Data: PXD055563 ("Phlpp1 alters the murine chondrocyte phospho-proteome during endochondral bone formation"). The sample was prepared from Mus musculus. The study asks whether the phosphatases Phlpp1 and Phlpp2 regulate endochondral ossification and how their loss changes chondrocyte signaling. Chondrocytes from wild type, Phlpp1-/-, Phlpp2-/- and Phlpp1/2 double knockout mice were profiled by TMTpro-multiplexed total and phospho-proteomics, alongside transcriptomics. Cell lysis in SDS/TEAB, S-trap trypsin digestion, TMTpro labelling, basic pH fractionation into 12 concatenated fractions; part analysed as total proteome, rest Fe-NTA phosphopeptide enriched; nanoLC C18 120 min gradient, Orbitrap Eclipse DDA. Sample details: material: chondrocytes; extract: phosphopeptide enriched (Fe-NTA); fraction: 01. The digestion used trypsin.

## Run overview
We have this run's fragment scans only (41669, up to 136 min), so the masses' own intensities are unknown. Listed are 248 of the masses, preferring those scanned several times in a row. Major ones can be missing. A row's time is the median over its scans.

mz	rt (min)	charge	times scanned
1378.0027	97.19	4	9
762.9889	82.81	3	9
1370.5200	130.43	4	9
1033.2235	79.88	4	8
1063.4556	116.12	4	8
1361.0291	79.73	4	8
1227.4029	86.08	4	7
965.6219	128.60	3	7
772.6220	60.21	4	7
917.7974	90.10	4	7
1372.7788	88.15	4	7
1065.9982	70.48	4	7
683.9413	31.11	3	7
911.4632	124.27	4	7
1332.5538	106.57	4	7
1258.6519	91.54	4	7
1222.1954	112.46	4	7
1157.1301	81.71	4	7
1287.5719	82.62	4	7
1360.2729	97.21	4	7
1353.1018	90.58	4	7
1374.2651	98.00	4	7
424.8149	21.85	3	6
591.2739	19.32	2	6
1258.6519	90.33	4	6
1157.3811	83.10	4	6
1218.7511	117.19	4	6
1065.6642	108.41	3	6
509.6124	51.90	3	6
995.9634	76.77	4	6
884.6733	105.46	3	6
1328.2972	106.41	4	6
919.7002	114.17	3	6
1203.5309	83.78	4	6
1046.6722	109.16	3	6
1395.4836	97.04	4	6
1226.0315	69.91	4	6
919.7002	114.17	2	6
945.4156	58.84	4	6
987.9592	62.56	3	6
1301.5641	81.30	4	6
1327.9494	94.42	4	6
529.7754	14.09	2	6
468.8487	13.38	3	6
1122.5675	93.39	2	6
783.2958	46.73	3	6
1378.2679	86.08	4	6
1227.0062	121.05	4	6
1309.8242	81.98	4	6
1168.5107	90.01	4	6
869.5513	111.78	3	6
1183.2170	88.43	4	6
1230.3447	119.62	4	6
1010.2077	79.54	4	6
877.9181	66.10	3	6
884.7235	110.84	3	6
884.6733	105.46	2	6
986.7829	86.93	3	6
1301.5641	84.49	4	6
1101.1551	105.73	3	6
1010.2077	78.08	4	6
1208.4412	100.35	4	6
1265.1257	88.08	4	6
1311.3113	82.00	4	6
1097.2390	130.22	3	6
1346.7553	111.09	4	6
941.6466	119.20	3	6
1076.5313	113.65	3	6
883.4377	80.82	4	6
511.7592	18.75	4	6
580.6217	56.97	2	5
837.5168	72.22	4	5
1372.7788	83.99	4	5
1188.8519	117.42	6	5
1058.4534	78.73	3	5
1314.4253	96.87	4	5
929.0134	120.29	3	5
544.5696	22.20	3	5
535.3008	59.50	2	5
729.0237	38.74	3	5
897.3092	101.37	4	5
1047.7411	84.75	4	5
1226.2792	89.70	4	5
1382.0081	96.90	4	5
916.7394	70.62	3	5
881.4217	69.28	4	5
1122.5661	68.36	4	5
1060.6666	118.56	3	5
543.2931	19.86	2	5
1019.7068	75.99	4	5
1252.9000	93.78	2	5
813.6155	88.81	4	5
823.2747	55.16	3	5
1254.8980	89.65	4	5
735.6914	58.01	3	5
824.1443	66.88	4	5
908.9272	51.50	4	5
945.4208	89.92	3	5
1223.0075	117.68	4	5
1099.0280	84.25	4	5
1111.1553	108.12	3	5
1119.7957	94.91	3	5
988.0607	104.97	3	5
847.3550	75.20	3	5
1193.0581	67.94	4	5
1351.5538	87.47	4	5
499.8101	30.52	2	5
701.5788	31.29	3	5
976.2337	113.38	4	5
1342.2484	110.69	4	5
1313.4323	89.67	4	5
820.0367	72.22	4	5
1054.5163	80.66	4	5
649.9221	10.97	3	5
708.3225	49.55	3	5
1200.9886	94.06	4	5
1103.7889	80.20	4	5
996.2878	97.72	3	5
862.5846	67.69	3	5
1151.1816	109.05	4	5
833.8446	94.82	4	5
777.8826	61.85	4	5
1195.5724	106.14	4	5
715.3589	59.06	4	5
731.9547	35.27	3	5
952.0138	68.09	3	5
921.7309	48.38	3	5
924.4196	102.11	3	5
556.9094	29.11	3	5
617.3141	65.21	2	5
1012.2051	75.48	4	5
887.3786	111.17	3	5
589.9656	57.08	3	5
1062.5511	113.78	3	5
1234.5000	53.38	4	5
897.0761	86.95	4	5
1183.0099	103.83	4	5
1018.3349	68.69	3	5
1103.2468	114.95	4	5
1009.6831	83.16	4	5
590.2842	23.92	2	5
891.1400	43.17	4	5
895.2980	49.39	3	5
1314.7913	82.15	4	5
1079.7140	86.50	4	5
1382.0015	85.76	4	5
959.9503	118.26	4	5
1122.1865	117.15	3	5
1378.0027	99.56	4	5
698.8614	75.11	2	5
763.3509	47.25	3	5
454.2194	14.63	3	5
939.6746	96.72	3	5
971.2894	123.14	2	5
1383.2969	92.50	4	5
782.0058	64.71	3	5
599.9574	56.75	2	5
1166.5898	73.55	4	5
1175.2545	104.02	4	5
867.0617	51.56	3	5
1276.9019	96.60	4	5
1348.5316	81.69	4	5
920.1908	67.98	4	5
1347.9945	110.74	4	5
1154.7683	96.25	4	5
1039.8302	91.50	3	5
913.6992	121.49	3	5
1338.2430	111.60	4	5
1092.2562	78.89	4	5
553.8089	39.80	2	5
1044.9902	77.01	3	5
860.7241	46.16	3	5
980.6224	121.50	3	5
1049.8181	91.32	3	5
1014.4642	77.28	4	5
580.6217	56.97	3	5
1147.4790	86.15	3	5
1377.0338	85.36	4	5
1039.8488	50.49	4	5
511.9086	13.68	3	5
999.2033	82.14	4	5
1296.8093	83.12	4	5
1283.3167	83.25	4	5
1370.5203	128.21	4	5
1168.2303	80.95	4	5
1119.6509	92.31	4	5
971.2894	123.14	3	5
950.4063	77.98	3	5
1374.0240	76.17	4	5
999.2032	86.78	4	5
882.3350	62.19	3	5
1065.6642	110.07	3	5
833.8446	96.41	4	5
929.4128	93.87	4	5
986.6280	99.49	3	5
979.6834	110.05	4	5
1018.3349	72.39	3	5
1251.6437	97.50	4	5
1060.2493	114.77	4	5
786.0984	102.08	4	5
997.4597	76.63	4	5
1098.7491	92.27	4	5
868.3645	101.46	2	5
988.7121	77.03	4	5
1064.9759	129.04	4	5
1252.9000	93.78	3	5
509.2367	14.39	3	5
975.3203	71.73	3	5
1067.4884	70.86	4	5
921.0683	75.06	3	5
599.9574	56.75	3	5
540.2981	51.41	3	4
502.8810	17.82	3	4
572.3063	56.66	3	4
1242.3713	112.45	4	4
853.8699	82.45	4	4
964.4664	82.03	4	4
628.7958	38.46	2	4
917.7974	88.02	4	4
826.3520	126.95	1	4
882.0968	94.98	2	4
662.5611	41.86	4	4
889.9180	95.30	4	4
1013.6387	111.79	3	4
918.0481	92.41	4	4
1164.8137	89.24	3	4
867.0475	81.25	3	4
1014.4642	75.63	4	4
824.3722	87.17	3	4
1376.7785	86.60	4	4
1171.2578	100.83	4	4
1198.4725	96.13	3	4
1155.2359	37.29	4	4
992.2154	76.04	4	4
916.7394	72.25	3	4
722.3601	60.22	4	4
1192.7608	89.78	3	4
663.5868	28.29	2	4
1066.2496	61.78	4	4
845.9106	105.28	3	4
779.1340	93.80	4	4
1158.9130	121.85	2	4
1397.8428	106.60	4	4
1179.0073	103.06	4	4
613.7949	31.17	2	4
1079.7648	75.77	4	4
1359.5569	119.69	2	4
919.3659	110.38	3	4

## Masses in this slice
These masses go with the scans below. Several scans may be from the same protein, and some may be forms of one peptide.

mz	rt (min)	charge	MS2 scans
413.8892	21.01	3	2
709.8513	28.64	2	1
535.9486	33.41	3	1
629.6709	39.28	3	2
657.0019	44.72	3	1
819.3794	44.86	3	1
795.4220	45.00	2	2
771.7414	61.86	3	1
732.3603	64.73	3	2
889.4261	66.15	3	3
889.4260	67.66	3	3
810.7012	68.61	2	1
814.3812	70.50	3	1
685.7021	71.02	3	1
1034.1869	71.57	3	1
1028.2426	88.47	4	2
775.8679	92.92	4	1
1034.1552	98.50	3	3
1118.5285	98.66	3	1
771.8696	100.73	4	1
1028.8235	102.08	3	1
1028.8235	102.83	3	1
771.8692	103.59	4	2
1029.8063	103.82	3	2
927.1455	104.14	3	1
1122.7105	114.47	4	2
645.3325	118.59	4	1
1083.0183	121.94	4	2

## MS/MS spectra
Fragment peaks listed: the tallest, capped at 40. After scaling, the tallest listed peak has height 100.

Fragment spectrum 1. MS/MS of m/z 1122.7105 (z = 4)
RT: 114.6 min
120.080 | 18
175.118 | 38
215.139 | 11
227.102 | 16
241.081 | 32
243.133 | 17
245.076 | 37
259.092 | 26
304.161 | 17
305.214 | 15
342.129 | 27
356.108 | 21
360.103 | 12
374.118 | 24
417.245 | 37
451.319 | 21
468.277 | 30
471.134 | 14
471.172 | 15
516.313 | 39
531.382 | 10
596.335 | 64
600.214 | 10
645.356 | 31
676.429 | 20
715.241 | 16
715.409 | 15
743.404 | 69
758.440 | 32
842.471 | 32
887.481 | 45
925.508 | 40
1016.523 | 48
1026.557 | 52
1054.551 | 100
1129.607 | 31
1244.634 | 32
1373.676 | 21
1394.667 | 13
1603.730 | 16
Peak annotations: b6-H3PO4 = 1054.551; b3 = 743.404; b2 = 596.335; y8 = 1016.523; y7 = 887.481; b5-H3PO4 = 925.508; y4 = 516.313; y1 = 175.118; y3 = 417.245; int(ED) = 245.076; y10 = 1244.634; b4 = 842.471; y6 = 758.440; int(EE-H2O) = 241.081; y5 = 645.356; y9 = 1129.607; b1 = 468.277; int(PED) = 342.129; int(EE) = 259.092; int(EDE) = 374.118; int(EDE-H2O) = 356.108; y11 = 1373.676; F immonium = 120.080; int(LE) = 243.133; y2 = 304.161; int(EP) = 227.102; y13 = 1603.730; int(PEDEED) = 715.241; int(EPED) = 471.172; a3 = 715.409; tag ion = 305.214; int(EDD) = 360.103; int(LE-CO) = 215.139; int(PEDEE) = 600.214
Suggested sequence: (+304.21)-YQFVT(+79.97)EPEDEEDEEDEEEEEDDEDLEELEVLER
Estimated probability: 99%
Protein: Reticulon-4 (Rtn4, Q99P72)

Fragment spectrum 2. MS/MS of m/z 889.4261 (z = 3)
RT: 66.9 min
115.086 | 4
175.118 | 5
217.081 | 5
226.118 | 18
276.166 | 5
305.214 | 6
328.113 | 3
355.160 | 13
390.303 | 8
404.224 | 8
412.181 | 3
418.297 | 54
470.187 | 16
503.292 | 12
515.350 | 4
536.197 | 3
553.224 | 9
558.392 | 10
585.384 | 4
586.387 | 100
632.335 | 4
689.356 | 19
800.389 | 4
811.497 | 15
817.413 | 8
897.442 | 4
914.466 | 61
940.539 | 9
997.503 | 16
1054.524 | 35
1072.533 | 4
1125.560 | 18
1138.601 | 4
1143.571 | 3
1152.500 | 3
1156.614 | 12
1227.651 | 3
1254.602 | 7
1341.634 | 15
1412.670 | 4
Peak annotations: b3 = 586.387; y8 = 914.466; b1 = 418.297; y10-H3PO4 = 1054.524; y6 = 689.356; y11-H3PO4 = 1125.560; int(PQ) = 226.118; y9-H3PO4 = 997.503; int(PQED) = 470.187; y13-H3PO4 = 1341.634; b5 = 811.497; int(PQE) = 355.160; b8 = 1156.614; y4 = 503.292; a3 = 558.392; b6 = 940.539; a1 = 390.303; y7 = 817.413; y3 = 404.224; y12-H3PO4 = 1254.602; tag ion = 305.214; y1 = 175.118; y2 = 276.166; int(DT) = 217.081; b8-H2O = 1138.601; y14-H3PO4 = 1412.670; b2 = 515.350; y7-NH3 = 800.389; y5 = 632.335; y8-NH3 = 897.442; b9 = 1227.651; int(PQGE) = 412.181; y10 = 1152.500
Suggested sequence: (+304.21)-LPAPQEDTASEAGT(+79.97)PQGEVQTR
Estimated probability: 98%
Protein: RNA-binding protein Raly (Raly, Q64012)

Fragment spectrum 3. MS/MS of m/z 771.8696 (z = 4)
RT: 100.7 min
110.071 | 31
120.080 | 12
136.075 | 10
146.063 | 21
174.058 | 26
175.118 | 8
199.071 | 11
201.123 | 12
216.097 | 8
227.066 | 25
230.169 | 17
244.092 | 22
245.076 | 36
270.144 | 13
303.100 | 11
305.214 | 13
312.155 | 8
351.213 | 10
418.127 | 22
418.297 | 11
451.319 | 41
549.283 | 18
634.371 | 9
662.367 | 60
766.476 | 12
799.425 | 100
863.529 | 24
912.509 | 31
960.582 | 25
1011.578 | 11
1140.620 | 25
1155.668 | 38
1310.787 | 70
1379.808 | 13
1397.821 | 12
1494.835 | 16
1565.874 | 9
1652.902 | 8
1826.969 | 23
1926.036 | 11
Peak annotations: y9 = 1310.787; y1 = 451.319; b1 = 174.058; y6 = 960.582; y5 = 863.529; y15-H3PO4 = 1826.969; b3 = 418.127; a1 = 146.063; y11-H3PO4 = 1494.835; tag ion = 305.214; y10-H3PO4 = 1379.808; F immonium = 120.080; y4 = 766.476; b2 = 303.100; y16-H3PO4 = 1926.036; int(PPR) = 351.213; y12-H3PO4 = 1565.874; y13-H3PO4 = 1652.902
Suggested sequence: (+42.01)-MEDIDQSSLVSSSADS(+79.97)PPRPPPAFK(+304.21)
Estimated probability: 75%
Alternative assignments: (+42.01)-MEDIDQSSLVSSS(+79.97)ADSPPRPPPAFK(+304.21) (10%)
These differ only in where the modification sits.
Protein: Reticulon-4 (Rtn4, Q99P72)

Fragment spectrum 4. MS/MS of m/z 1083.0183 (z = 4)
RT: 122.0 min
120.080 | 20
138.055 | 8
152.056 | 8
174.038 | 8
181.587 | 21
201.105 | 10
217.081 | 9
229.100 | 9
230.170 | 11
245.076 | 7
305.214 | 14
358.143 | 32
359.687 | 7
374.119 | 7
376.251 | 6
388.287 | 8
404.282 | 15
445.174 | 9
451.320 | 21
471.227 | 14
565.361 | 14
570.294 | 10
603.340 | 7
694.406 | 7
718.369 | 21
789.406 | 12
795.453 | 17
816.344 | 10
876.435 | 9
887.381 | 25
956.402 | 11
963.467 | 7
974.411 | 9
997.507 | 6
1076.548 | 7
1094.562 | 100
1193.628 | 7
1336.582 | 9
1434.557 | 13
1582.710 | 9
Peak annotations: y7 = 1094.562; int(PME) = 358.143; b6 = 887.381; b5-H3PO4 = 718.369; y1 = 451.320; F immonium = 120.080; y4 = 795.453; y2 = 565.361; int(PMEI) = 471.227; tag ion = 305.214; b11 = 1434.557; b6-H3PO4 = 789.406; b7-H2O = 956.402; b5 = 816.344; int(PM-CO) = 201.105; int(PMEIV) = 570.294; int(SPME) = 445.174; b13-H3PO4 = 1582.710; b11-H3PO4 = 1336.582; int(TD) = 217.081; b7-H3PO4 = 876.435; int(PM) = 229.100; b7 = 974.411; b8-H3PO4 = 963.467; b4-H3PO4 = 603.340; int(ED) = 245.076; y3 = 694.406; int(EED) = 374.119; y8 = 1193.628; y7-H2O = 1076.548; y6 = 997.507; b1 = 376.251
Suggested sequence: (+304.21)-AGS(+79.97)TDASSEEDFVLTSPMEIVTQQDIVPSDTENK(+304.21)
Estimated probability: 65%
Alternative assignments: (+304.21)-AGST(+79.97)DASSEEDFVLTSPMEIVTQQDIVPSDTENK(+304.21) (20%)
These differ only in where the modification sits.
Protein: Capping protein-inhibiting regulator of actin dynamics (Cracd, Q5PR69)

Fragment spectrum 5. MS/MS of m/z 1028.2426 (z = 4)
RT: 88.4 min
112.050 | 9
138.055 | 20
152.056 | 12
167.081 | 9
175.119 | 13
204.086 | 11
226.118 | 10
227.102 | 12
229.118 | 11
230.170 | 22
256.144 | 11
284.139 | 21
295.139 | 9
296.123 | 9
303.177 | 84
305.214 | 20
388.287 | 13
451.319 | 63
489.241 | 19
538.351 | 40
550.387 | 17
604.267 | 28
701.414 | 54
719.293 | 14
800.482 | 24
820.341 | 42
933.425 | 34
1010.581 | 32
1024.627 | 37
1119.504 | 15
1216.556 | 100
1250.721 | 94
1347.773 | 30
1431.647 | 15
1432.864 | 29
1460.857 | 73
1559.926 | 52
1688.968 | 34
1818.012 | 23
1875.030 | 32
Peak annotations: y10 = 1216.556; b6 = 1250.721; y2 = 303.177; b8 = 1460.857; b9 = 1559.926; y7 = 820.341; b4 = 1024.627; y8 = 933.425; b10 = 1688.968; b12 = 1875.030; b7 = 1347.773; a8 = 1432.864; y5 = 604.267; b11 = 1818.012; int(PW) = 284.139; tag ion = 305.214; y4 = 489.241; y9 = 1119.504; y12 = 1431.647; y6 = 719.293; y1 = 175.119; int(PE) = 227.102; int(PW-CO) = 256.144; int(VE) = 229.118; int(PQ) = 226.118
Suggested sequence: (+304.21)-GK(+304.21)ETPEPLVEEGPQS(+79.97)PEGESQPWLTDDADQR
Estimated probability: 95%
Protein: Capping protein-inhibiting regulator of actin dynamics (Cracd, Q5PR69)

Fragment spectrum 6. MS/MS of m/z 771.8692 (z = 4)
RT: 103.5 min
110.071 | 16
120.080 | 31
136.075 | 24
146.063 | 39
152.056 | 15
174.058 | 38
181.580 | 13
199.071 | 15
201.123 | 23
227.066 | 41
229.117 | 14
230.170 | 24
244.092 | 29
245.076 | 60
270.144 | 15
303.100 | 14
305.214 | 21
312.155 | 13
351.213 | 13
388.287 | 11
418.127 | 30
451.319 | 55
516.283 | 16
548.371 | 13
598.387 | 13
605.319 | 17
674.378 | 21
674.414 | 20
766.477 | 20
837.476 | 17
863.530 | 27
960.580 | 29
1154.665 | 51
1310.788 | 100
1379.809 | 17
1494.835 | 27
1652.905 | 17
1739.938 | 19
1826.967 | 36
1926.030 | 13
Peak annotations: y9 = 1310.788; int(ED) = 245.076; y1 = 451.319; int(ED-H2O) = 227.066; a1 = 146.063; b1 = 174.058; y15-H3PO4 = 1826.967; F immonium = 120.080; b3 = 418.127; int(DQ) = 244.092; y6 = 960.580; y11-H3PO4 = 1494.835; y5 = 863.530; int(SL) = 201.123; tag ion = 305.214; y4 = 766.477; y14-H3PO4 = 1739.938; y13-H3PO4 = 1652.905; y10-H3PO4 = 1379.809; b2 = 303.100; int(DI) = 229.117; y2 = 598.387; int(PPR) = 351.213; y16-H3PO4 = 1926.030
Suggested sequence: (+42.01)-MEDIDQSSLVSSSADS(+79.97)PPRPPPAFK(+304.21)
Estimated probability: 80%
Alternative assignments: (+42.01)-MEDIDQSSLVSSS(+79.97)ADSPPRPPPAFK(+304.21) (5%)
These differ only in where the modification sits.
Protein: Reticulon-4 (Rtn4, Q99P72)

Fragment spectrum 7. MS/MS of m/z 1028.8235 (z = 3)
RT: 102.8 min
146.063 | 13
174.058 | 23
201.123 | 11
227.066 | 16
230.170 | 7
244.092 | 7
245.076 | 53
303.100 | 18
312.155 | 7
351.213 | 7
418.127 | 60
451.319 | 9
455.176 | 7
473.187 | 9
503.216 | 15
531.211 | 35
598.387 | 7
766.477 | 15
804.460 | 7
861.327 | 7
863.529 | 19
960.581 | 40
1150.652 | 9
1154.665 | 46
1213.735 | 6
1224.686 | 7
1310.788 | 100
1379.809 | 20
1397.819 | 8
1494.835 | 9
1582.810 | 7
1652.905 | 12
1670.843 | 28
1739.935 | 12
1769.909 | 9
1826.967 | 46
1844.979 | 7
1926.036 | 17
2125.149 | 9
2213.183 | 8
Peak annotations: y9 = 1310.788; b3 = 418.127; int(ED) = 245.076; y15-H3PO4 = 1826.967; y6 = 960.581; b4 = 531.211; b1 = 174.058; y10-H3PO4 = 1379.809; y5 = 863.529; b2 = 303.100; y16-H3PO4 = 1926.036; int(ED-H2O) = 227.066; y4 = 766.477; a4 = 503.216; a1 = 146.063; y14-H3PO4 = 1739.935; y13-H3PO4 = 1652.905; int(SL) = 201.123; y11-H3PO4 = 1494.835; y1 = 451.319; int(EDID) = 473.187; y19-H3PO4 = 2213.183; b7 = 861.327; int(PPR) = 351.213; int(DQ) = 244.092; y2 = 598.387; y8 = 1213.735
Suggested sequence: (+42.01)-MEDIDQSSLVSSSADS(+79.97)PPRPPPAFK(+304.21)
Estimated probability: 80%
Alternative assignments: (+42.01)-MEDIDQSSLVSSS(+79.97)ADSPPRPPPAFK(+304.21) (10%)
These differ only in where the modification sits.
Protein: Reticulon-4 (Rtn4, Q99P72)

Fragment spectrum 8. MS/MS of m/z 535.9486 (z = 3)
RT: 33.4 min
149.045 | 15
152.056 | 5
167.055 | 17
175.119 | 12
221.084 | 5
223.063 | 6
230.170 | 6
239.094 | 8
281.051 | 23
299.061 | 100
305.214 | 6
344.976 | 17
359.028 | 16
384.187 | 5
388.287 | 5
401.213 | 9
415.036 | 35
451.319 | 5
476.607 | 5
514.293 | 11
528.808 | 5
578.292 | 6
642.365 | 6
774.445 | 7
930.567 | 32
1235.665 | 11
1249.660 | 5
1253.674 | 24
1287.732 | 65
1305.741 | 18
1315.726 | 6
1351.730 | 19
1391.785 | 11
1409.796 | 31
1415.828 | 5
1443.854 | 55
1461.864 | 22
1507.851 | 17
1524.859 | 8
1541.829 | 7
Peak annotations: y5 = 930.567; y1 = 175.119; y3 = 401.213; b3-H3PO4 = 578.292; tag ion = 305.214; y7-H3PO4++ = 528.808; y3-NH3 = 384.187
Suggested sequence: (+304.21)-M(+15.99)GS(+79.97)PK(+304.21)PER
Estimated probability: 90%
Protein: Zinc finger CCCH domain-containing protein 18 (Zc3h18, Q0P678)

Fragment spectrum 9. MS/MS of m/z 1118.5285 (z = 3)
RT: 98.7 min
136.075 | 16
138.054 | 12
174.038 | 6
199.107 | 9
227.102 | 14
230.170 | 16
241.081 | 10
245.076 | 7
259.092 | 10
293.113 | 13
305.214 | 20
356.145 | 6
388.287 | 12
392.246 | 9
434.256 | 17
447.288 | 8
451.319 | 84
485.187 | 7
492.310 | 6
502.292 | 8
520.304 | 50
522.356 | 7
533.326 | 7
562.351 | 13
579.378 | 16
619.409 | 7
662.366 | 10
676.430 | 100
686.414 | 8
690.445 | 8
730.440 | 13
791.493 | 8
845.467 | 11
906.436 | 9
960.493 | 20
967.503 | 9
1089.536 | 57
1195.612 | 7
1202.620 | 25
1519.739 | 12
Peak annotations: y1 = 451.319; b7 = 1089.536; b2 = 520.304; b8 = 1202.620; tag ion = 305.214; b6 = 960.493; Y immonium = 136.075; int(PE) = 227.102; b4 = 730.440; int(YE) = 293.113; y11-H3PO4 = 1519.739; b5 = 845.467; int(EE-H2O) = 241.081; int(EE) = 259.092; int(PE-CO) = 199.107; b1 = 392.246; y4-H3PO4 = 690.445; y5-H3PO4 = 791.493; b2-H2O = 502.292; y3-H3PO4 = 619.409; int(PEEE) = 485.187; int(DE) = 245.076; a2 = 492.310; int(PEE) = 356.145
Suggested sequence: (+304.21)-SQPIDDEIYEELPEEEEDTAS(+79.97)VK(+304.21)
Estimated probability: 98%
Protein: Src kinase-associated phosphoprotein 2 (Skap2, Q3UND0)

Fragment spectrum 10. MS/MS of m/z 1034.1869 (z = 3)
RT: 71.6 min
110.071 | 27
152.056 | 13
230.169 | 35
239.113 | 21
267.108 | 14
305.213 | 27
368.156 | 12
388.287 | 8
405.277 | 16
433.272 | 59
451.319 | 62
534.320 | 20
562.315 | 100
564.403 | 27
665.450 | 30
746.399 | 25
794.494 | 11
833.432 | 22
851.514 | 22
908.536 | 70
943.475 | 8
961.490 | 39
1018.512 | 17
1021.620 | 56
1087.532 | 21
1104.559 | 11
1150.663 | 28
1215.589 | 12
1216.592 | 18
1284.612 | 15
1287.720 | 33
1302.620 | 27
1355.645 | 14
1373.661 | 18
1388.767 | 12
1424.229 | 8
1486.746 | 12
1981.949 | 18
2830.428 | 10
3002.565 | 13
Peak annotations: b2 = 562.315; y6 = 908.536; y1 = 451.319; b1 = 433.272; y7 = 1021.620; b6 = 961.490; y9 = 1287.720; y3 = 665.450; y8 = 1150.663; y2 = 564.403; H immonium = 110.071; tag ion = 305.213; b10-H3PO4 = 1302.620; b4 = 746.399; y5 = 851.514; b5 = 833.432; int(TH) = 239.113; b8-H3PO4 = 1087.532; a2 = 534.320; b11-H3PO4 = 1373.661; b16-H3PO4 = 1981.949; b9-H3PO4 M+1 = 1216.592; b7 = 1018.512; a1 = 405.277; int(HE) = 267.108; int(THE) = 368.156; b9-H3PO4 = 1215.589; b12-H3PO4 = 1486.746; y10 = 1388.767; y4 = 794.494; b6-H2O = 943.475
Suggested sequence: (+304.21)-QEPSSQGS(+79.97)QSALQTHELGGETLK(+304.21)
Estimated probability: 70%
Alternative assignments: (+304.21)-QEPSSQGSQS(+79.97)ALQTHELGGETLK(+304.21) (30%)
These differ only in where the modification sits.
Protein: Transmembrane protein 154 (Tmem154, Q8C4Q9)

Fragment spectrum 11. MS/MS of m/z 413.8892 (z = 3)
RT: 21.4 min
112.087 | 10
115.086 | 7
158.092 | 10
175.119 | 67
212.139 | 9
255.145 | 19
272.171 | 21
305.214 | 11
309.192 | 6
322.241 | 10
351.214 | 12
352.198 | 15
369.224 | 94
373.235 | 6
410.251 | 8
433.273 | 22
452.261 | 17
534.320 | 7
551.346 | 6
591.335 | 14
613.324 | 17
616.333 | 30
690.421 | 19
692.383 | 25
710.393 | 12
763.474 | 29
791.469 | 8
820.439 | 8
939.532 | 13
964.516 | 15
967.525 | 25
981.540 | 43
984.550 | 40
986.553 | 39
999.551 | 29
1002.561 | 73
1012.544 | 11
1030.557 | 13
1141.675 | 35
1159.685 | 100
Peak annotations: y3 = 369.224; y1 = 175.119; b1 = 433.273; y2 = 272.171; b3 = 690.421; y2-NH3 = 255.145; y4-H3PO4 = 452.261; y3-NH3 = 352.198; y3-H2O = 351.214; tag ion = 305.214; R-NH3 immonium = 112.087; y1-NH3 = 158.092; b2 = 534.320
Suggested sequence: (+304.21)-QTRT(+79.97)PPR
Estimated probability: 99%
Protein: Zinc finger CCCH domain-containing protein 18 (Zc3h18, Q0P678)

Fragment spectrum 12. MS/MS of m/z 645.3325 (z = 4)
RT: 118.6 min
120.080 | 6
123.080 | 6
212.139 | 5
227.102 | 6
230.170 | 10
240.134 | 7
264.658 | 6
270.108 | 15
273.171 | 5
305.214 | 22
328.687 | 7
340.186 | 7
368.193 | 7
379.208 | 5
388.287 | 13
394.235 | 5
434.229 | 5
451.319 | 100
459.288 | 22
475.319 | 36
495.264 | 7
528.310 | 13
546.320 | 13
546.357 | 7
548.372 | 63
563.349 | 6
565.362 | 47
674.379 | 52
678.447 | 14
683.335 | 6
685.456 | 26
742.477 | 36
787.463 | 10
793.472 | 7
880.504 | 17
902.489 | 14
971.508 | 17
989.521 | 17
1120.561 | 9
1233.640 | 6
Peak annotations: y1 = 451.319; b4 = 674.379; y2 = 565.362; b2 = 459.288; tag ion = 305.214; b7-H2O = 971.508; y5 = 880.504; b7 = 989.521; y3 = 678.447; b6 = 902.489; b3-H2O = 528.310; b3 = 546.320; b5 = 787.463; b8 = 1120.561; y4 = 793.472; b9 = 1233.640
Suggested sequence: (+304.21)-PGSQLDSMLGS(+79.97)LQSDLNK(+304.21)
Estimated probability: 95%
Protein: Paxillin (Pxn, Q8VI36)

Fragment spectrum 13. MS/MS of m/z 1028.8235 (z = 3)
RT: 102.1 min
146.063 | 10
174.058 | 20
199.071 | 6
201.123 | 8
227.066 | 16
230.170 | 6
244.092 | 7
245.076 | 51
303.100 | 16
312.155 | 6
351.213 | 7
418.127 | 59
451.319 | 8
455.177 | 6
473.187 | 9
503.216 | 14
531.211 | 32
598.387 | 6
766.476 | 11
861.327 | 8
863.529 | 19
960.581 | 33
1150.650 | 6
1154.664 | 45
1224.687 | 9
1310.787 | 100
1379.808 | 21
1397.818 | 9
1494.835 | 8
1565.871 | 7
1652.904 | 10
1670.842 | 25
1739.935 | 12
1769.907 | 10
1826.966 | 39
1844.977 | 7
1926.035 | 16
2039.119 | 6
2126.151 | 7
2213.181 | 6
Peak annotations: y9 = 1310.787; b3 = 418.127; int(ED) = 245.076; y15-H3PO4 = 1826.966; y6 = 960.581; b4 = 531.211; y10-H3PO4 = 1379.808; b1 = 174.058; y5 = 863.529; b2 = 303.100; int(ED-H2O) = 227.066; y16-H3PO4 = 1926.035; a4 = 503.216; y14-H3PO4 = 1739.935; y4 = 766.476; y13-H3PO4 = 1652.904; a1 = 146.063; int(EDID) = 473.187; int(SL) = 201.123; y11-H3PO4 = 1494.835; b7 = 861.327; y1 = 451.319; y12-H3PO4 = 1565.871; int(DQ) = 244.092; int(PPR) = 351.213; y18-H3PO4 = 2126.151; y19-H3PO4 = 2213.181; y2 = 598.387; y17-H3PO4 = 2039.119
Suggested sequence: (+42.01)-MEDIDQSSLVSSSADS(+79.97)PPRPPPAFK(+304.21)
Estimated probability: 90%
Protein: Reticulon-4 (Rtn4, Q99P72)

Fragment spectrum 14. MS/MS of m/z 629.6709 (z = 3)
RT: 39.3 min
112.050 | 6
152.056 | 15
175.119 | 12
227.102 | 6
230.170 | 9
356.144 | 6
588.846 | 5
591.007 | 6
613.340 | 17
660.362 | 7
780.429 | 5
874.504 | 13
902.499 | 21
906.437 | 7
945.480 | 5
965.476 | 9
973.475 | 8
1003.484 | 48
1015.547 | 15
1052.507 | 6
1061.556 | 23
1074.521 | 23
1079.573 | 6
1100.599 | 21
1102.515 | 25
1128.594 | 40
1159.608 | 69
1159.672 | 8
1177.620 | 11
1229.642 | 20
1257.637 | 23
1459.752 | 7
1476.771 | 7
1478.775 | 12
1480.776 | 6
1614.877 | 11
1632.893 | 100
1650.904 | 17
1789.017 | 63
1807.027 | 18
Peak annotations: b6-NH3 = 1257.637; y5 = 613.340; y1 = 175.119; y9-H3PO4 = 965.476; y10-H3PO4 = 1052.507; b6-H3PO4++ = 588.846
Suggested sequence: (+304.21)-K(+304.21)SPS(+79.97)ADSIHTR
Estimated probability: 70%
Alternative assignments: (+304.21)-K(+304.21)S(+79.97)PSADSIHTR (20%)
These differ only in where the modification sits.
Protein: Phosphatidylinositide phosphatase SAC2 (Inpp5f, Q8CDA1)

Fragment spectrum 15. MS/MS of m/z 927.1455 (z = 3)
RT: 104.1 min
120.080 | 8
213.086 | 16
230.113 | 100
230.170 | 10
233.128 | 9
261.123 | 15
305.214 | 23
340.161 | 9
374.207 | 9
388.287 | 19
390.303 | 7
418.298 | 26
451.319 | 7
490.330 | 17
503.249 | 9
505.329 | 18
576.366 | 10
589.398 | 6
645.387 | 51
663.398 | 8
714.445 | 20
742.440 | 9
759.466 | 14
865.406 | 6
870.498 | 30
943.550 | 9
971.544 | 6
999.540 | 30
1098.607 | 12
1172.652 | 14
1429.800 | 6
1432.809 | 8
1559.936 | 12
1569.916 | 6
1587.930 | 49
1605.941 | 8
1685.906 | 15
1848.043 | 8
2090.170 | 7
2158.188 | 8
Peak annotations: y2 = 230.113; b4-H3PO4 = 645.387; b10-H3PO4 = 1587.930; b6-H3PO4 = 870.498; b7-H3PO4 = 999.540; b1 = 418.298; tag ion = 305.214; b2 = 505.329; int(GK(+304.21)) = 490.330; y2-NH3 = 213.086; int(PY) = 261.123; b10 = 1685.906; b8-H3PO4 = 1098.607; b3 = 576.366; int(PQEVGK(+304.21)) = 943.550; y3-H2O = 340.161; int(PY-CO) = 233.128; b5-H3PO4 = 742.440; int(PYL) = 374.207; int(PYLE) = 503.249; b12-H3PO4 = 1848.043; F immonium = 120.080; a1 = 390.303; b14-H3PO4 = 2090.170; int(VGK(+304.21)) = 589.398
Suggested sequence: (+304.21)-LSAS(+79.97)PQEVGK(+304.21)PYLESFQPN
Estimated probability: 99%
Protein: Reticulon-4 (Rtn4, Q99P72)

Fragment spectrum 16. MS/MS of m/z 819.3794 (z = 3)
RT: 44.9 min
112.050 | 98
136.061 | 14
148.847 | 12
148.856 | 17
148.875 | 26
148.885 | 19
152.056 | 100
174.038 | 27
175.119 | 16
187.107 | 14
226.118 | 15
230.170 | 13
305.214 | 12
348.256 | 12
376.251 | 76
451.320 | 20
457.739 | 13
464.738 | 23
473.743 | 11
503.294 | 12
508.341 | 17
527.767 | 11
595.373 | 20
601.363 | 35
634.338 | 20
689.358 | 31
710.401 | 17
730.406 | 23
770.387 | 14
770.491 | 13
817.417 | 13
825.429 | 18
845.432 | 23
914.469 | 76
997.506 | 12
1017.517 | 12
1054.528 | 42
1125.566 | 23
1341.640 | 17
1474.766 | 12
Compared with scan 2, this peptide measures about 210.14 Da lighter. Recurring here: scan 2's y1, y4, y6, y7 and y8. Moved by the same mass: that scan's b3 to 376.251 (b1 here), b5 to 601.363 (b3 here), b6 to 730.406 (b4 here), b9 to 1017.517 (b7 here).
Peak annotations: y8 = 914.469; b1 = 376.251; y10-H3PO4 = 1054.528; b3 = 601.363; y6 = 689.358; y11-H3PO4 = 1125.566; b4 = 730.406; b5 = 845.432; y13-H3PO4 = 1341.640; y1 = 175.119; int(PQ) = 226.118; y8++ = 457.739; y7 = 817.417; tag ion = 305.214; y9-H3PO4 = 997.506; y4 = 503.294; a1 = 348.256; b7 = 1017.517; y10-H3PO4++ = 527.767
Suggested sequence: (+304.21)-APQEDTASEAGT(+79.97)PQGEVQTR
Estimated probability: 99%
Protein: RNA-binding protein Raly (Raly, Q64012)

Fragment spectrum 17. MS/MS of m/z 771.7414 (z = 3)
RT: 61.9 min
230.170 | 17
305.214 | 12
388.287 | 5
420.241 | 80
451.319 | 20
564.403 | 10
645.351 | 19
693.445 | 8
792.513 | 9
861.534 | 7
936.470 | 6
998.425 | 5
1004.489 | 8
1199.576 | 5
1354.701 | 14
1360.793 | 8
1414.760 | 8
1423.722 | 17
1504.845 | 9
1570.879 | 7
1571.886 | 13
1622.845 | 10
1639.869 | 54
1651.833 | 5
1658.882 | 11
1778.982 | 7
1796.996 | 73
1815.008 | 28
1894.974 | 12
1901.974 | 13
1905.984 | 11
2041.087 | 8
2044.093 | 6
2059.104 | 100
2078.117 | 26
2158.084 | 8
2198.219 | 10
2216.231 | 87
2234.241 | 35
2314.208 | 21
Peak annotations: b1 = 420.241; y1 = 451.319; b3 = 645.351; b11-H3PO4 = 1423.722; b10 = 1354.701; y12-H3PO4 M+1 = 1571.886; tag ion = 305.214; y2 = 564.403; y4 = 792.513; y3 = 693.445; y5-H3PO4 = 861.534; y12-H3PO4 = 1570.879; b13-H3PO4 = 1651.833
Suggested sequence: (+304.21)-DPQPAAQARDS(+79.97)VELK(+304.21)
Estimated probability: 99%
Protein: Solute carrier family 38 member 10 (Slc38a10, Q5I012)

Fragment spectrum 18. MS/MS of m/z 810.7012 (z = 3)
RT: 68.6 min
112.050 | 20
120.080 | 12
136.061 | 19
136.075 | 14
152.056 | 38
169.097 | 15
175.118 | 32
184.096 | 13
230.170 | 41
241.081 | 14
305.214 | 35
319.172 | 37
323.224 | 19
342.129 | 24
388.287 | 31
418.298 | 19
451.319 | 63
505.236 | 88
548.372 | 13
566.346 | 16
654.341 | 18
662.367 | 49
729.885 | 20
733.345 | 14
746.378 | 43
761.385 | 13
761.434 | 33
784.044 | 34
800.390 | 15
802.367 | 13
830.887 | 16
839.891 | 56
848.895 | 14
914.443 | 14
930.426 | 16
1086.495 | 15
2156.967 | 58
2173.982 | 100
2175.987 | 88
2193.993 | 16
Peak annotations: y5 = 505.236; y16-H3PO4++ = 839.891; y3 = 319.172; tag ion = 305.214; y1 = 175.118; b3 = 654.341; y9-H3PO4 = 930.426; b12-H3PO4++ = 800.390; y7 = 733.345; b14-H3PO4++ = 914.443; y8-H3PO4 = 802.367; F immonium = 120.080
Suggested sequence: (+304.21)-FSDSGAETFRQS(+79.97)LDGESGR
Estimated probability: 65%
Alternative assignments: (+304.21)-FSDS(+79.97)GAETFRQSLDGESGR (20%)
These differ only in where the modification sits.
Protein: Capping protein-inhibiting regulator of actin dynamics (Cracd, Q5PR69)

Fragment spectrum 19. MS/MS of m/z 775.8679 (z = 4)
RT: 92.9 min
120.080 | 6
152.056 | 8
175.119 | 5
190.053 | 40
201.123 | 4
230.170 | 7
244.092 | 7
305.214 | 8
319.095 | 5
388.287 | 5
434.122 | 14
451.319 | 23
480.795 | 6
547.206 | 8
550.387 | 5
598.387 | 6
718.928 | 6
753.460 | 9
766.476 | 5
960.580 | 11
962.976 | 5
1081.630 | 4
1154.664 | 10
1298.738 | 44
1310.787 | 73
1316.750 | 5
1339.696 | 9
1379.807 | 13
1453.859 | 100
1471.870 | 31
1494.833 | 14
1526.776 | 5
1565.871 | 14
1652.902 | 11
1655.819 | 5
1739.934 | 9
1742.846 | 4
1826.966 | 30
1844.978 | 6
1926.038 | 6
Against scan 13, the neutral mass is about 15.99 Da heavier. Shared peaks include scan 13's y1, y2, y4, y6 and y9. Shifted by that mass: that scan's b1 to 190.053, b2 to 319.095, b3 to 434.122, b4 to 547.206.
Peak annotations: y9 = 1310.787; b1 = 190.053; y15-H3PO4 = 1826.966; y1 = 451.319; y11-H3PO4 = 1494.833; b3 = 434.122; y12-H3PO4 = 1565.871; y10-H3PO4 = 1379.807; y13-H3PO4 = 1652.902; y6 = 960.580; y14-H3PO4 = 1739.934; tag ion = 305.214; b4 = 547.206; int(DQ) = 244.092; y6++ = 480.795; y16-H3PO4 = 1926.038; F immonium = 120.080; y2 = 598.387; y15++ = 962.976; y4 = 766.476; b2 = 319.095; int(SL) = 201.123
Suggested sequence: (+42.01)-M(+15.99)EDIDQSSLVSSSADS(+79.97)PPRPPPAFK(+304.21)
Estimated probability: 95%
Protein: Reticulon-4 (Rtn4, Q99P72)

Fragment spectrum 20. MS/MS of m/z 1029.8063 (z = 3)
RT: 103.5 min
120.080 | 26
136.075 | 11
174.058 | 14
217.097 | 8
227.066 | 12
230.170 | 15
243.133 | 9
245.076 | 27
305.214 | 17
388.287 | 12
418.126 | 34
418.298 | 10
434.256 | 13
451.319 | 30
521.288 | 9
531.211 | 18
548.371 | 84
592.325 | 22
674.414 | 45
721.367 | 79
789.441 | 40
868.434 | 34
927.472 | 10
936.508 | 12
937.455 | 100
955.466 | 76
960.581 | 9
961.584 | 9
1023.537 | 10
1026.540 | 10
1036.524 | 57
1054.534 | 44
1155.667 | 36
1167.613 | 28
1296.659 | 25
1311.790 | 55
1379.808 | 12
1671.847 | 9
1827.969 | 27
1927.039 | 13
Peak annotations: b6-H2O = 937.455; y2 = 548.371; b4 = 721.367; b6 = 955.466; b7-H2O = 1036.524; y4-H2O = 674.414; b7 = 1054.534; y5-H2O = 789.441; b5 = 868.434; y1 = 451.319; b8 = 1167.613; F immonium = 120.080; b9 = 1296.659; b3 = 592.325; tag ion = 305.214; b1 = 434.256; y6-H2O = 936.508; Y immonium = 136.075; a7 = 1026.540; y7-H2O = 1023.537; a6 = 927.472; int(LE) = 243.133; b2 = 521.288
Suggested sequence: (+304.21)-ESAEFSVLEYSEM(+15.99)GS(+79.97)SFN(+0.98)GSPK(+304.21)
Estimated probability: 55%
Alternative assignments: (+304.21)-ESAEFSVLEYSEM(+15.99)GSSFNGS(+79.97)PK(+304.21) with an M+1 precursor (35%)
Protein: Reticulon-4 (Rtn4, Q99P72)

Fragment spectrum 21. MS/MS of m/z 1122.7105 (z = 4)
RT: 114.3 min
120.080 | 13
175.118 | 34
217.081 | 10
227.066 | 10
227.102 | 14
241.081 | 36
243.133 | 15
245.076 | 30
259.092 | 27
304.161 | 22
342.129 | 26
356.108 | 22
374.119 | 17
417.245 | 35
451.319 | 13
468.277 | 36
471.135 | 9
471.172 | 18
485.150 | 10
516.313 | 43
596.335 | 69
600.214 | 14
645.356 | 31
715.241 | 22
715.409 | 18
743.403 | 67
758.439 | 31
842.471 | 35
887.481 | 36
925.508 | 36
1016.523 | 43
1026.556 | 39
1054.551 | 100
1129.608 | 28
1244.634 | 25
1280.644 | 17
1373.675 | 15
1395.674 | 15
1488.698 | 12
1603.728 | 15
Same precursor as scan 1 and at about the same time. The peaks in common include scan 1's y5, y6, y7, y8, y9, y10, y11 and y13.
Peak annotations: b6-H3PO4 = 1054.551; b2 = 596.335; b3 = 743.403; y8 = 1016.523; y4 = 516.313; b5-H3PO4 = 925.508; int(EE-H2O) = 241.081; b1 = 468.277; y7 = 887.481; y3 = 417.245; b4 = 842.471; y1 = 175.118; y6 = 758.439; y5 = 645.356; int(ED) = 245.076; y9 = 1129.608; int(EE) = 259.092; int(PED) = 342.129; y10 = 1244.634; int(PEDEED) = 715.241; y2 = 304.161; int(EDE-H2O) = 356.108; int(EPED) = 471.172; a3 = 715.409; b8-H3PO4 = 1280.644; int(EDE) = 374.119; y11 = 1373.675; b9-H3PO4 = 1395.674; int(LE) = 243.133; y13 = 1603.728; int(EP) = 227.102; int(PEDEE) = 600.214; F immonium = 120.080; y12 = 1488.698; int(ED-H2O) = 227.066; int(ED-CO) = 217.081
Suggested sequence: (+304.21)-YQFVT(+79.97)EPEDEEDEEDEEEEEDDEDLEELEVLER
Estimated probability: 99%
Protein: Reticulon-4 (Rtn4, Q99P72)

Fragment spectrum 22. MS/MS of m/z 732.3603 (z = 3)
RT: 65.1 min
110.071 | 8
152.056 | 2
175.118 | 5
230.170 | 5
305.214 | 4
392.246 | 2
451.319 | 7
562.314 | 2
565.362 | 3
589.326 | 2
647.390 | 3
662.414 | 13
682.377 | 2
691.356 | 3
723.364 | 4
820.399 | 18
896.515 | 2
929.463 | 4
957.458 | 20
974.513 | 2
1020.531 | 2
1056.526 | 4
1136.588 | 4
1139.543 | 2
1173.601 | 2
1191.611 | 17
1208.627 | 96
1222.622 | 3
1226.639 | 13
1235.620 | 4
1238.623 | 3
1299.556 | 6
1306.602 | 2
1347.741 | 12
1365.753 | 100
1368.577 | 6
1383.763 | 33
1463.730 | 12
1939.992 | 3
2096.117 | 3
Peak annotations: b6 = 957.458; b5 = 820.399; y3 = 662.414; H immonium = 110.071; y1 = 451.319; b8 = 1299.556; b9-H2O = 1368.577; tag ion = 305.214; b7 = 1056.526; a6 = 929.463; b4 = 691.356; y2 = 565.362; y7 = 1238.623; b3 = 562.314; y5 = 896.515; y6 = 1139.543
Suggested sequence: (+304.21)-AGEEEHVY(+79.97)SFPNK(+304.21)
Estimated probability: 99%
Protein: Paxillin (Pxn, Q8VI36)

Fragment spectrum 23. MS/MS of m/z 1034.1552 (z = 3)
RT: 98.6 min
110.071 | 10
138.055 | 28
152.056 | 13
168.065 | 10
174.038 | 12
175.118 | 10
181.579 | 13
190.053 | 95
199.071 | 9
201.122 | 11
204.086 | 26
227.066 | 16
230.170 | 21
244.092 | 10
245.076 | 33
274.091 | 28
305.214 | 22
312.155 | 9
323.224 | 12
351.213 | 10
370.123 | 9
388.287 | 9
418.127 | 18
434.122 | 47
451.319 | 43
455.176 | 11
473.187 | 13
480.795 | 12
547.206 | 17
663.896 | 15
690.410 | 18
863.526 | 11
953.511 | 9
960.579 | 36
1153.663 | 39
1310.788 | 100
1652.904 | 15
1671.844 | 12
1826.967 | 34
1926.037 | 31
The same neutral mass as scan 19, in a different charge state, but 6 min later. Recurring here: scan 19's b1, b3, b4, y1, y6, y6++ and y9.
Peak annotations: y9 = 1310.788; b1 = 190.053; b3 = 434.122; y1 = 451.319; y6 = 960.579; y15-H3PO4 = 1826.967; int(ED) = 245.076; y16-H3PO4 = 1926.037; tag ion = 305.214; y10-H3PO4++ = 690.410; b4 = 547.206; int(ED-H2O) = 227.066; y13-H3PO4 = 1652.904; int(EDID) = 473.187; y6++ = 480.795; y5 = 863.526; int(SL) = 201.122; int(DQ) = 244.092; int(PPR) = 351.213; b3-CH4SO = 370.123
Suggested sequence: (+42.01)-M(+15.99)EDIDQSSLVSSSADS(+79.97)PPRPPPAFK(+304.21)
Estimated probability: 90%
Protein: Reticulon-4 (Rtn4, Q99P72)

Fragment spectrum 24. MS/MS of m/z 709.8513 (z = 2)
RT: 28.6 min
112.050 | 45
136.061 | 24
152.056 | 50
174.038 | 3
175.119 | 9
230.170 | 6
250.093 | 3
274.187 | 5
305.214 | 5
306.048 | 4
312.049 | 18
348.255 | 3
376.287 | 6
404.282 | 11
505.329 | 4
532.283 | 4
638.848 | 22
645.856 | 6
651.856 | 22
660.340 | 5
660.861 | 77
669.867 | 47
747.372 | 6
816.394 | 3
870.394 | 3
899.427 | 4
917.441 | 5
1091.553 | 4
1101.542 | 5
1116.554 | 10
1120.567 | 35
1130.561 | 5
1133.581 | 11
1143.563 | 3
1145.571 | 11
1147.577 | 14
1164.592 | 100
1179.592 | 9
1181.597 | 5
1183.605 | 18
Peak annotations: prec-H3PO4++ = 660.861; b1 = 404.282; y1 = 175.119; y6 = 747.372; a1 = 376.287; y8-H3PO4 = 917.441; y5 = 660.340; tag ion = 305.214; b2 = 505.329; y4 = 532.283; y7-H3PO4 = 816.394; b5-NH3 = 870.394
Suggested sequence: (+304.21)-VTS(+79.97)SQQQTR
Estimated probability: 95%
Protein: Paxillin (Pxn, Q8VI36)

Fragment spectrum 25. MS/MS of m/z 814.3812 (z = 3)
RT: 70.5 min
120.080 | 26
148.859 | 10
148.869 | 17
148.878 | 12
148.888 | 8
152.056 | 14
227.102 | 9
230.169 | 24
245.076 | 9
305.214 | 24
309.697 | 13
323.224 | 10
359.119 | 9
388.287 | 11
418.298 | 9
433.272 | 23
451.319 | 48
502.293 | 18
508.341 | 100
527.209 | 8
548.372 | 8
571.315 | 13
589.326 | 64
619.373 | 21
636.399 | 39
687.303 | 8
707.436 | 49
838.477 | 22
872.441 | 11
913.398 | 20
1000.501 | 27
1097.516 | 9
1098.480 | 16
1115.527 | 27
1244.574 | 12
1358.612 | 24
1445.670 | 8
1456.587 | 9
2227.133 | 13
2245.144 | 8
Peak annotations: y2 = 508.341; b3-H3PO4 = 589.326; y4 = 707.436; y1 = 451.319; y3 = 636.399; b7-H3PO4 = 1000.501; b8-H3PO4 = 1115.527; F immonium = 120.080; tag ion = 305.214; b11-H3PO4 = 1358.612; b1 = 433.272; y5 = 838.477; y3-NH3 = 619.373; b5 = 913.398; b2-H3PO4 = 502.293; b7 = 1098.480; b9-H3PO4 = 1244.574; b6-H3PO4 = 872.441; int(DEGG) = 359.119; int(DE) = 245.076; b11 = 1456.587; int(PE) = 227.102; int(PEGQD) = 527.209; b3 = 687.303
Suggested sequence: (+304.21)-QS(+79.97)SPEGQDEGGFMAQGK(+304.21)
Estimated probability: 55%
Alternative assignments: (+304.21)-QSS(+79.97)PEGQDEGGFMAQGK(+304.21) (45%)
These differ only in where the modification sits.
Protein: Paxillin (Pxn, Q8VI36)

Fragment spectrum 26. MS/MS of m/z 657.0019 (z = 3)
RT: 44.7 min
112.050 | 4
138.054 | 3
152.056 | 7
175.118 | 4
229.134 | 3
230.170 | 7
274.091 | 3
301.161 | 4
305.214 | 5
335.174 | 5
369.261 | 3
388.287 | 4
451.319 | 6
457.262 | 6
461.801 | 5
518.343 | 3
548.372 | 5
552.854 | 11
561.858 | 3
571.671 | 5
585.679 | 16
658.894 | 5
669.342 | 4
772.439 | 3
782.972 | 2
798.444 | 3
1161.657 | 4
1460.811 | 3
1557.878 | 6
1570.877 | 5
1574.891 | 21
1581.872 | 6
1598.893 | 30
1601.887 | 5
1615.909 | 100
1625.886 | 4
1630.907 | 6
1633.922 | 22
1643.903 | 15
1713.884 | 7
Peak annotations: b5-H3PO4++ = 552.854; y4-H3PO4 = 457.262; tag ion = 305.214; b7-H3PO4++ = 658.894; y6-H3PO4++ = 335.174; b3++ = 461.801; y1 = 175.118; y6-H3PO4 = 669.342; y3-H3PO4 = 301.161; y4-H3PO4++ = 229.134; b4++ = 518.343; b1++ = 369.261
Suggested sequence: (+304.21)-K(+304.21)ANLS(+79.97)PDRGS(+79.97)R
Estimated probability: 99%
Protein: Zinc finger CCCH domain-containing protein 18 (Zc3h18, Q0P678)

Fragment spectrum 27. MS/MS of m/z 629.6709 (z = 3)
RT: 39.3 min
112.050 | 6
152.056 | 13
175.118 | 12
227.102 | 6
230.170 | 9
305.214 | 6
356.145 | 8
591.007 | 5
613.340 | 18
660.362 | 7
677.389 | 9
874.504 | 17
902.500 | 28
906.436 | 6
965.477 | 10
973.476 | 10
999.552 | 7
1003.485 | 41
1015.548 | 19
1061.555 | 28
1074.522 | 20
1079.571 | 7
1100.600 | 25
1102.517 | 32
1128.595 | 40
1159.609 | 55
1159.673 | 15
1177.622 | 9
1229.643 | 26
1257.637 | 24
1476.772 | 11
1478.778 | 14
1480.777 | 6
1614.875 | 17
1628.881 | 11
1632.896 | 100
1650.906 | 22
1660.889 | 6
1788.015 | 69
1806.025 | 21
Peak annotations: b6-NH3 = 1257.637; y5 = 613.340; y1 = 175.118; y9-H3PO4 = 965.477; tag ion = 305.214
Suggested sequence: (+304.21)-K(+304.21)SPS(+79.97)ADSIHTR
Estimated probability: 60%
Alternative assignments: (+304.21)-K(+304.21)S(+79.97)PSADSIHTR (25%)
These differ only in where the modification sits.
Protein: Phosphatidylinositide phosphatase SAC2 (Inpp5f, Q8CDA1)

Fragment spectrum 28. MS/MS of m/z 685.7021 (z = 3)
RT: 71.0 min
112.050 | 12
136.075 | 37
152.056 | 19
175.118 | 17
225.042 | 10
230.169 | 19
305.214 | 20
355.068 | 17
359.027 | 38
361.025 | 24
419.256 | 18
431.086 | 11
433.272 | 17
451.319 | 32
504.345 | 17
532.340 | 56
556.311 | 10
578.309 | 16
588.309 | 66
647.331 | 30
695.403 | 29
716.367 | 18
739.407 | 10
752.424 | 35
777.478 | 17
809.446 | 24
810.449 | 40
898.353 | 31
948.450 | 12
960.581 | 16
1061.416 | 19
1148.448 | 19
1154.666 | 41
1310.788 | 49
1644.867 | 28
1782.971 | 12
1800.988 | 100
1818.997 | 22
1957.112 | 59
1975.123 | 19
Relative to scan 13, this peptide measures about 1029.36 Da lighter. The peaks in common include scan 13's y1, y6 and y9.
Peak annotations: y9 = 1310.788; y1 = 451.319; b4-H3PO4 = 647.331; tag ion = 305.214; b3 = 578.309; y6 = 960.581
Suggested sequence: (+304.21)-SADS(+79.97)PPRPPPAFK(+304.21)
Estimated probability: 65%
Protein: Reticulon-4 (Rtn4, Q99P72), if the peptide is right

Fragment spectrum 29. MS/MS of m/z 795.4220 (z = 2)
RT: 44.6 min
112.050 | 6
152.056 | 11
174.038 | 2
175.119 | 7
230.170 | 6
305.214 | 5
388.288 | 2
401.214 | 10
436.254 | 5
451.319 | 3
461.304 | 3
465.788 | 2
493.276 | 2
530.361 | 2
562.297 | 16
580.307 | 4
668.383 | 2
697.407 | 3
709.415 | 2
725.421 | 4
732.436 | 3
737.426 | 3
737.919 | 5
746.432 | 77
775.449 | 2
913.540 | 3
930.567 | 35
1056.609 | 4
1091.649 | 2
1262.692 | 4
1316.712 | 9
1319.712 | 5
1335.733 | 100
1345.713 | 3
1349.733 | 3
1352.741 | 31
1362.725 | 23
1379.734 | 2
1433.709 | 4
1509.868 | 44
Relative to scan 8, the neutral mass is about 15.99 Da lighter. The peaks in common include that scan's y1, y3 and y5.
Peak annotations: prec-H3PO4++ = 746.432; y5 = 930.567; b3-H3PO4 = 562.297; y3 = 401.214; y1 = 175.119; tag ion = 305.214; b1 = 436.254; y7-H3PO4 = 1056.609; y5-NH3 = 913.540; y5++ = 465.788; b2 = 493.276; b5-H3PO4 = 1091.649
Suggested sequence: (+304.21)-MGS(+79.97)PK(+304.21)PER
Estimated probability: 99%
Protein: Zinc finger CCCH domain-containing protein 18 (Zc3h18, Q0P678)

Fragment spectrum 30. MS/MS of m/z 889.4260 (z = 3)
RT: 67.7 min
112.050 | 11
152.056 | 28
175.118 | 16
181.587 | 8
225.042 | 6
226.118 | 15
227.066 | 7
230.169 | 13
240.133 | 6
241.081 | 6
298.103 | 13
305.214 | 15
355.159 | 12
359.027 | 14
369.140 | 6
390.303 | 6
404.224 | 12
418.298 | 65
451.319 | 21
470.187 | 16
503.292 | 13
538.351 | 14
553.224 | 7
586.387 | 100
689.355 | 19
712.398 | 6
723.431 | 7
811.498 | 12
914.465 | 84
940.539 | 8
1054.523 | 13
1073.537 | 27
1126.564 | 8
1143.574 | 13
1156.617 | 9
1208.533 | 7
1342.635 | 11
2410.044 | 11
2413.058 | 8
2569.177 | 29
The same precursor as scan 2. A modification may sit on another residue here, which would move the fragments between the two sites. The peaks in common include that scan's b5, b6, b8, y1, y3, y4, y6 and y8.
Peak annotations: b3 = 586.387; y8 = 914.465; b1 = 418.298; y6 = 689.355; int(PQED) = 470.187; y1 = 175.118; int(PQ) = 226.118; tag ion = 305.214; y11 = 1143.574; y10-H2O = 1054.523; y4 = 503.292; y3 = 404.224; b5 = 811.498; int(PQE) = 355.159; b8 = 1156.617; b6 = 940.539; a1 = 390.303
Suggested sequence: (+304.21)-LPAPQEDTAS(+79.97)EAGTPQGEVQTR
Estimated probability: 75%
Alternative assignments: (+304.21)-LPAPQEDTASEAGT(+79.97)PQGEVQTR (15%); (+304.21)-LPAPQEDT(+79.97)ASEAGTPQGEVQTR (5%)
These differ only in where the modification sits.
Protein: RNA-binding protein Raly (Raly, Q64012)

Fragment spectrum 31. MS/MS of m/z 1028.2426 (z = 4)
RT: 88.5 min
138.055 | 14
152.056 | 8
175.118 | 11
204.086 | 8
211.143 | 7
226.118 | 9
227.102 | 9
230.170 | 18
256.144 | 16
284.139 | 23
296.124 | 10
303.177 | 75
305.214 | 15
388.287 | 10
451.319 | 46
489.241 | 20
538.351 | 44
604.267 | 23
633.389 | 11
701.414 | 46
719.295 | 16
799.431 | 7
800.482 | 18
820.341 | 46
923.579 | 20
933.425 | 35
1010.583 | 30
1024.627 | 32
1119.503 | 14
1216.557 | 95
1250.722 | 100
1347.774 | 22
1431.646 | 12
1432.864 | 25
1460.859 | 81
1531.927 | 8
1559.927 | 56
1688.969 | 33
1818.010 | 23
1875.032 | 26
Same precursor as scan 5 and at about the same time. Recurring here: that scan's y4, y5, y6, y7, y8, y9, y10 and y12.
Peak annotations: b6 = 1250.722; y10 = 1216.557; b8 = 1460.859; y2 = 303.177; b9 = 1559.927; y7 = 820.341; y8 = 933.425; b10 = 1688.969; b4 = 1024.627; b12 = 1875.032; a8 = 1432.864; y5 = 604.267; b11 = 1818.010; int(PW) = 284.139; b7 = 1347.774; y4 = 489.241; b3 = 923.579; y6 = 719.295; int(PW-CO) = 256.144; tag ion = 305.214; y9 = 1119.503; y12 = 1431.646; y1 = 175.118; int(PQ) = 226.118; int(PE) = 227.102; a9 = 1531.927; int(PL) = 211.143
Suggested sequence: (+304.21)-GK(+304.21)ETPEPLVEEGPQS(+79.97)PEGESQPWLTDDADQR
Estimated probability: 95%
Protein: Capping protein-inhibiting regulator of actin dynamics (Cracd, Q5PR69)

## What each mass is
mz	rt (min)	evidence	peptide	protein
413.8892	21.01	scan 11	(+304.21)-QTRT(+79.97)PPR	Zc3h18
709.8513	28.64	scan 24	(+304.21)-VTS(+79.97)SQQQTR	Pxn
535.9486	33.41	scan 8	(+304.21)-M(+15.99)GS(+79.97)PK(+304.21)PER	Zc3h18
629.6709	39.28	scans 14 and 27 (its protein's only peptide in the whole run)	(+304.21)-K(+304.21)SPS(+79.97)ADSIHTR (site uncertain)	Inpp5f (rests on one peptide)
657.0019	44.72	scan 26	(+304.21)-K(+304.21)ANLS(+79.97)PDRGS(+79.97)R	Zc3h18
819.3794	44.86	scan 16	(+304.21)-APQEDTASEAGT(+79.97)PQGEVQTR	Raly
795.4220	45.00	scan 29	(+304.21)-MGS(+79.97)PK(+304.21)PER	Zc3h18
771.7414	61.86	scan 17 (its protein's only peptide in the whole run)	(+304.21)-DPQPAAQARDS(+79.97)VELK(+304.21)	Slc38a10 (rests on one peptide)
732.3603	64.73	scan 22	(+304.21)-AGEEEHVY(+79.97)SFPNK(+304.21)	Pxn
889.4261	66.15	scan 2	(+304.21)-LPAPQEDTASEAGT(+79.97)PQGEVQTR	Raly
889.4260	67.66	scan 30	(+304.21)-LPAPQEDTAS(+79.97)EAGTPQGEVQTR (site uncertain)	Raly
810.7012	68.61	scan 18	(+304.21)-FSDSGAETFRQS(+79.97)LDGESGR (site uncertain)	Cracd
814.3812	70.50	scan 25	(+304.21)-QS(+79.97)SPEGQDEGGFMAQGK(+304.21) (site uncertain)	Pxn
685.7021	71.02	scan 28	(+304.21)-SADS(+79.97)PPRPPPAFK(+304.21) (uncertain)	Rtn4, if the peptide is right
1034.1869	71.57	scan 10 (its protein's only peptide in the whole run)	(+304.21)-QEPSSQGS(+79.97)QSALQTHELGGETLK(+304.21) (site uncertain)	Tmem154 (rests on one peptide)
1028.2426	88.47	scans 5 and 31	(+304.21)-GK(+304.21)ETPEPLVEEGPQS(+79.97)PEGESQPWLTDDADQR	Cracd
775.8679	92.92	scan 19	(+42.01)-M(+15.99)EDIDQSSLVSSSADS(+79.97)PPRPPPAFK(+304.21)	Rtn4
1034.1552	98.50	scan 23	(+42.01)-M(+15.99)EDIDQSSLVSSSADS(+79.97)PPRPPPAFK(+304.21)	Rtn4
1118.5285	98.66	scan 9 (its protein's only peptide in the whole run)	(+304.21)-SQPIDDEIYEELPEEEEDTAS(+79.97)VK(+304.21)	Skap2 (rests on one peptide)
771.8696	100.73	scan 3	(+42.01)-MEDIDQSSLVSSSADS(+79.97)PPRPPPAFK(+304.21) (site uncertain)	Rtn4
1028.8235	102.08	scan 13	(+42.01)-MEDIDQSSLVSSSADS(+79.97)PPRPPPAFK(+304.21)	Rtn4
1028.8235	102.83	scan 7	(+42.01)-MEDIDQSSLVSSSADS(+79.97)PPRPPPAFK(+304.21) (site uncertain)	Rtn4
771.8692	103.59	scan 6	(+42.01)-MEDIDQSSLVSSSADS(+79.97)PPRPPPAFK(+304.21) (site uncertain)	Rtn4
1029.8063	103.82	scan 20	(+304.21)-ESAEFSVLEYSEM(+15.99)GS(+79.97)SFN(+0.98)GSPK(+304.21) (modification uncertain)	Rtn4
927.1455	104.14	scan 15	(+304.21)-LSAS(+79.97)PQEVGK(+304.21)PYLESFQPN	Rtn4
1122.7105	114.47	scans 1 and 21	(+304.21)-YQFVT(+79.97)EPEDEEDEEDEEEEEDDEDLEELEVLER	Rtn4
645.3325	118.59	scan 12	(+304.21)-PGSQLDSMLGS(+79.97)LQSDLNK(+304.21)	Pxn
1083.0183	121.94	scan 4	(+304.21)-AGS(+79.97)TDASSEEDFVLTSPMEIVTQQDIVPSDTENK(+304.21) (site uncertain)	Cracd

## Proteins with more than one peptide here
- Scans 1, 3, 6, 7, 13, 15, 19, 20, 21 and 23: 4 peptides of Reticulon-4 (Rtn4, Q99P72). These scans cover residues 1-58, 272-293 and 765-783 of its 1162 residues. Scan 28 may belong here too.
- Scans 2, 16 and 30: 2 peptides of RNA-binding protein Raly (Raly, Q64012). These scans cover residues 261-282 of its 312 residues.
- Scans 4, 5, 18 and 31: 3 peptides of Capping protein-inhibiting regulator of actin dynamics (Cracd, Q5PR69). These scans cover residues 62-95, 479-509 and 799-817 of its 1291 residues.
- Scans 8, 11, 26 and 29: 3 peptides of Zinc finger CCCH domain-containing protein 18 (Zc3h18, Q0P678). These scans cover residues 670-676, 843-853 and 861-868 of its 948 residues.
- Scans 12, 22, 24 and 25: 4 peptides of Paxillin (Pxn, Q8VI36). These scans cover residues 111-123, 248-256, 301-317 and 330-347 of its 591 residues.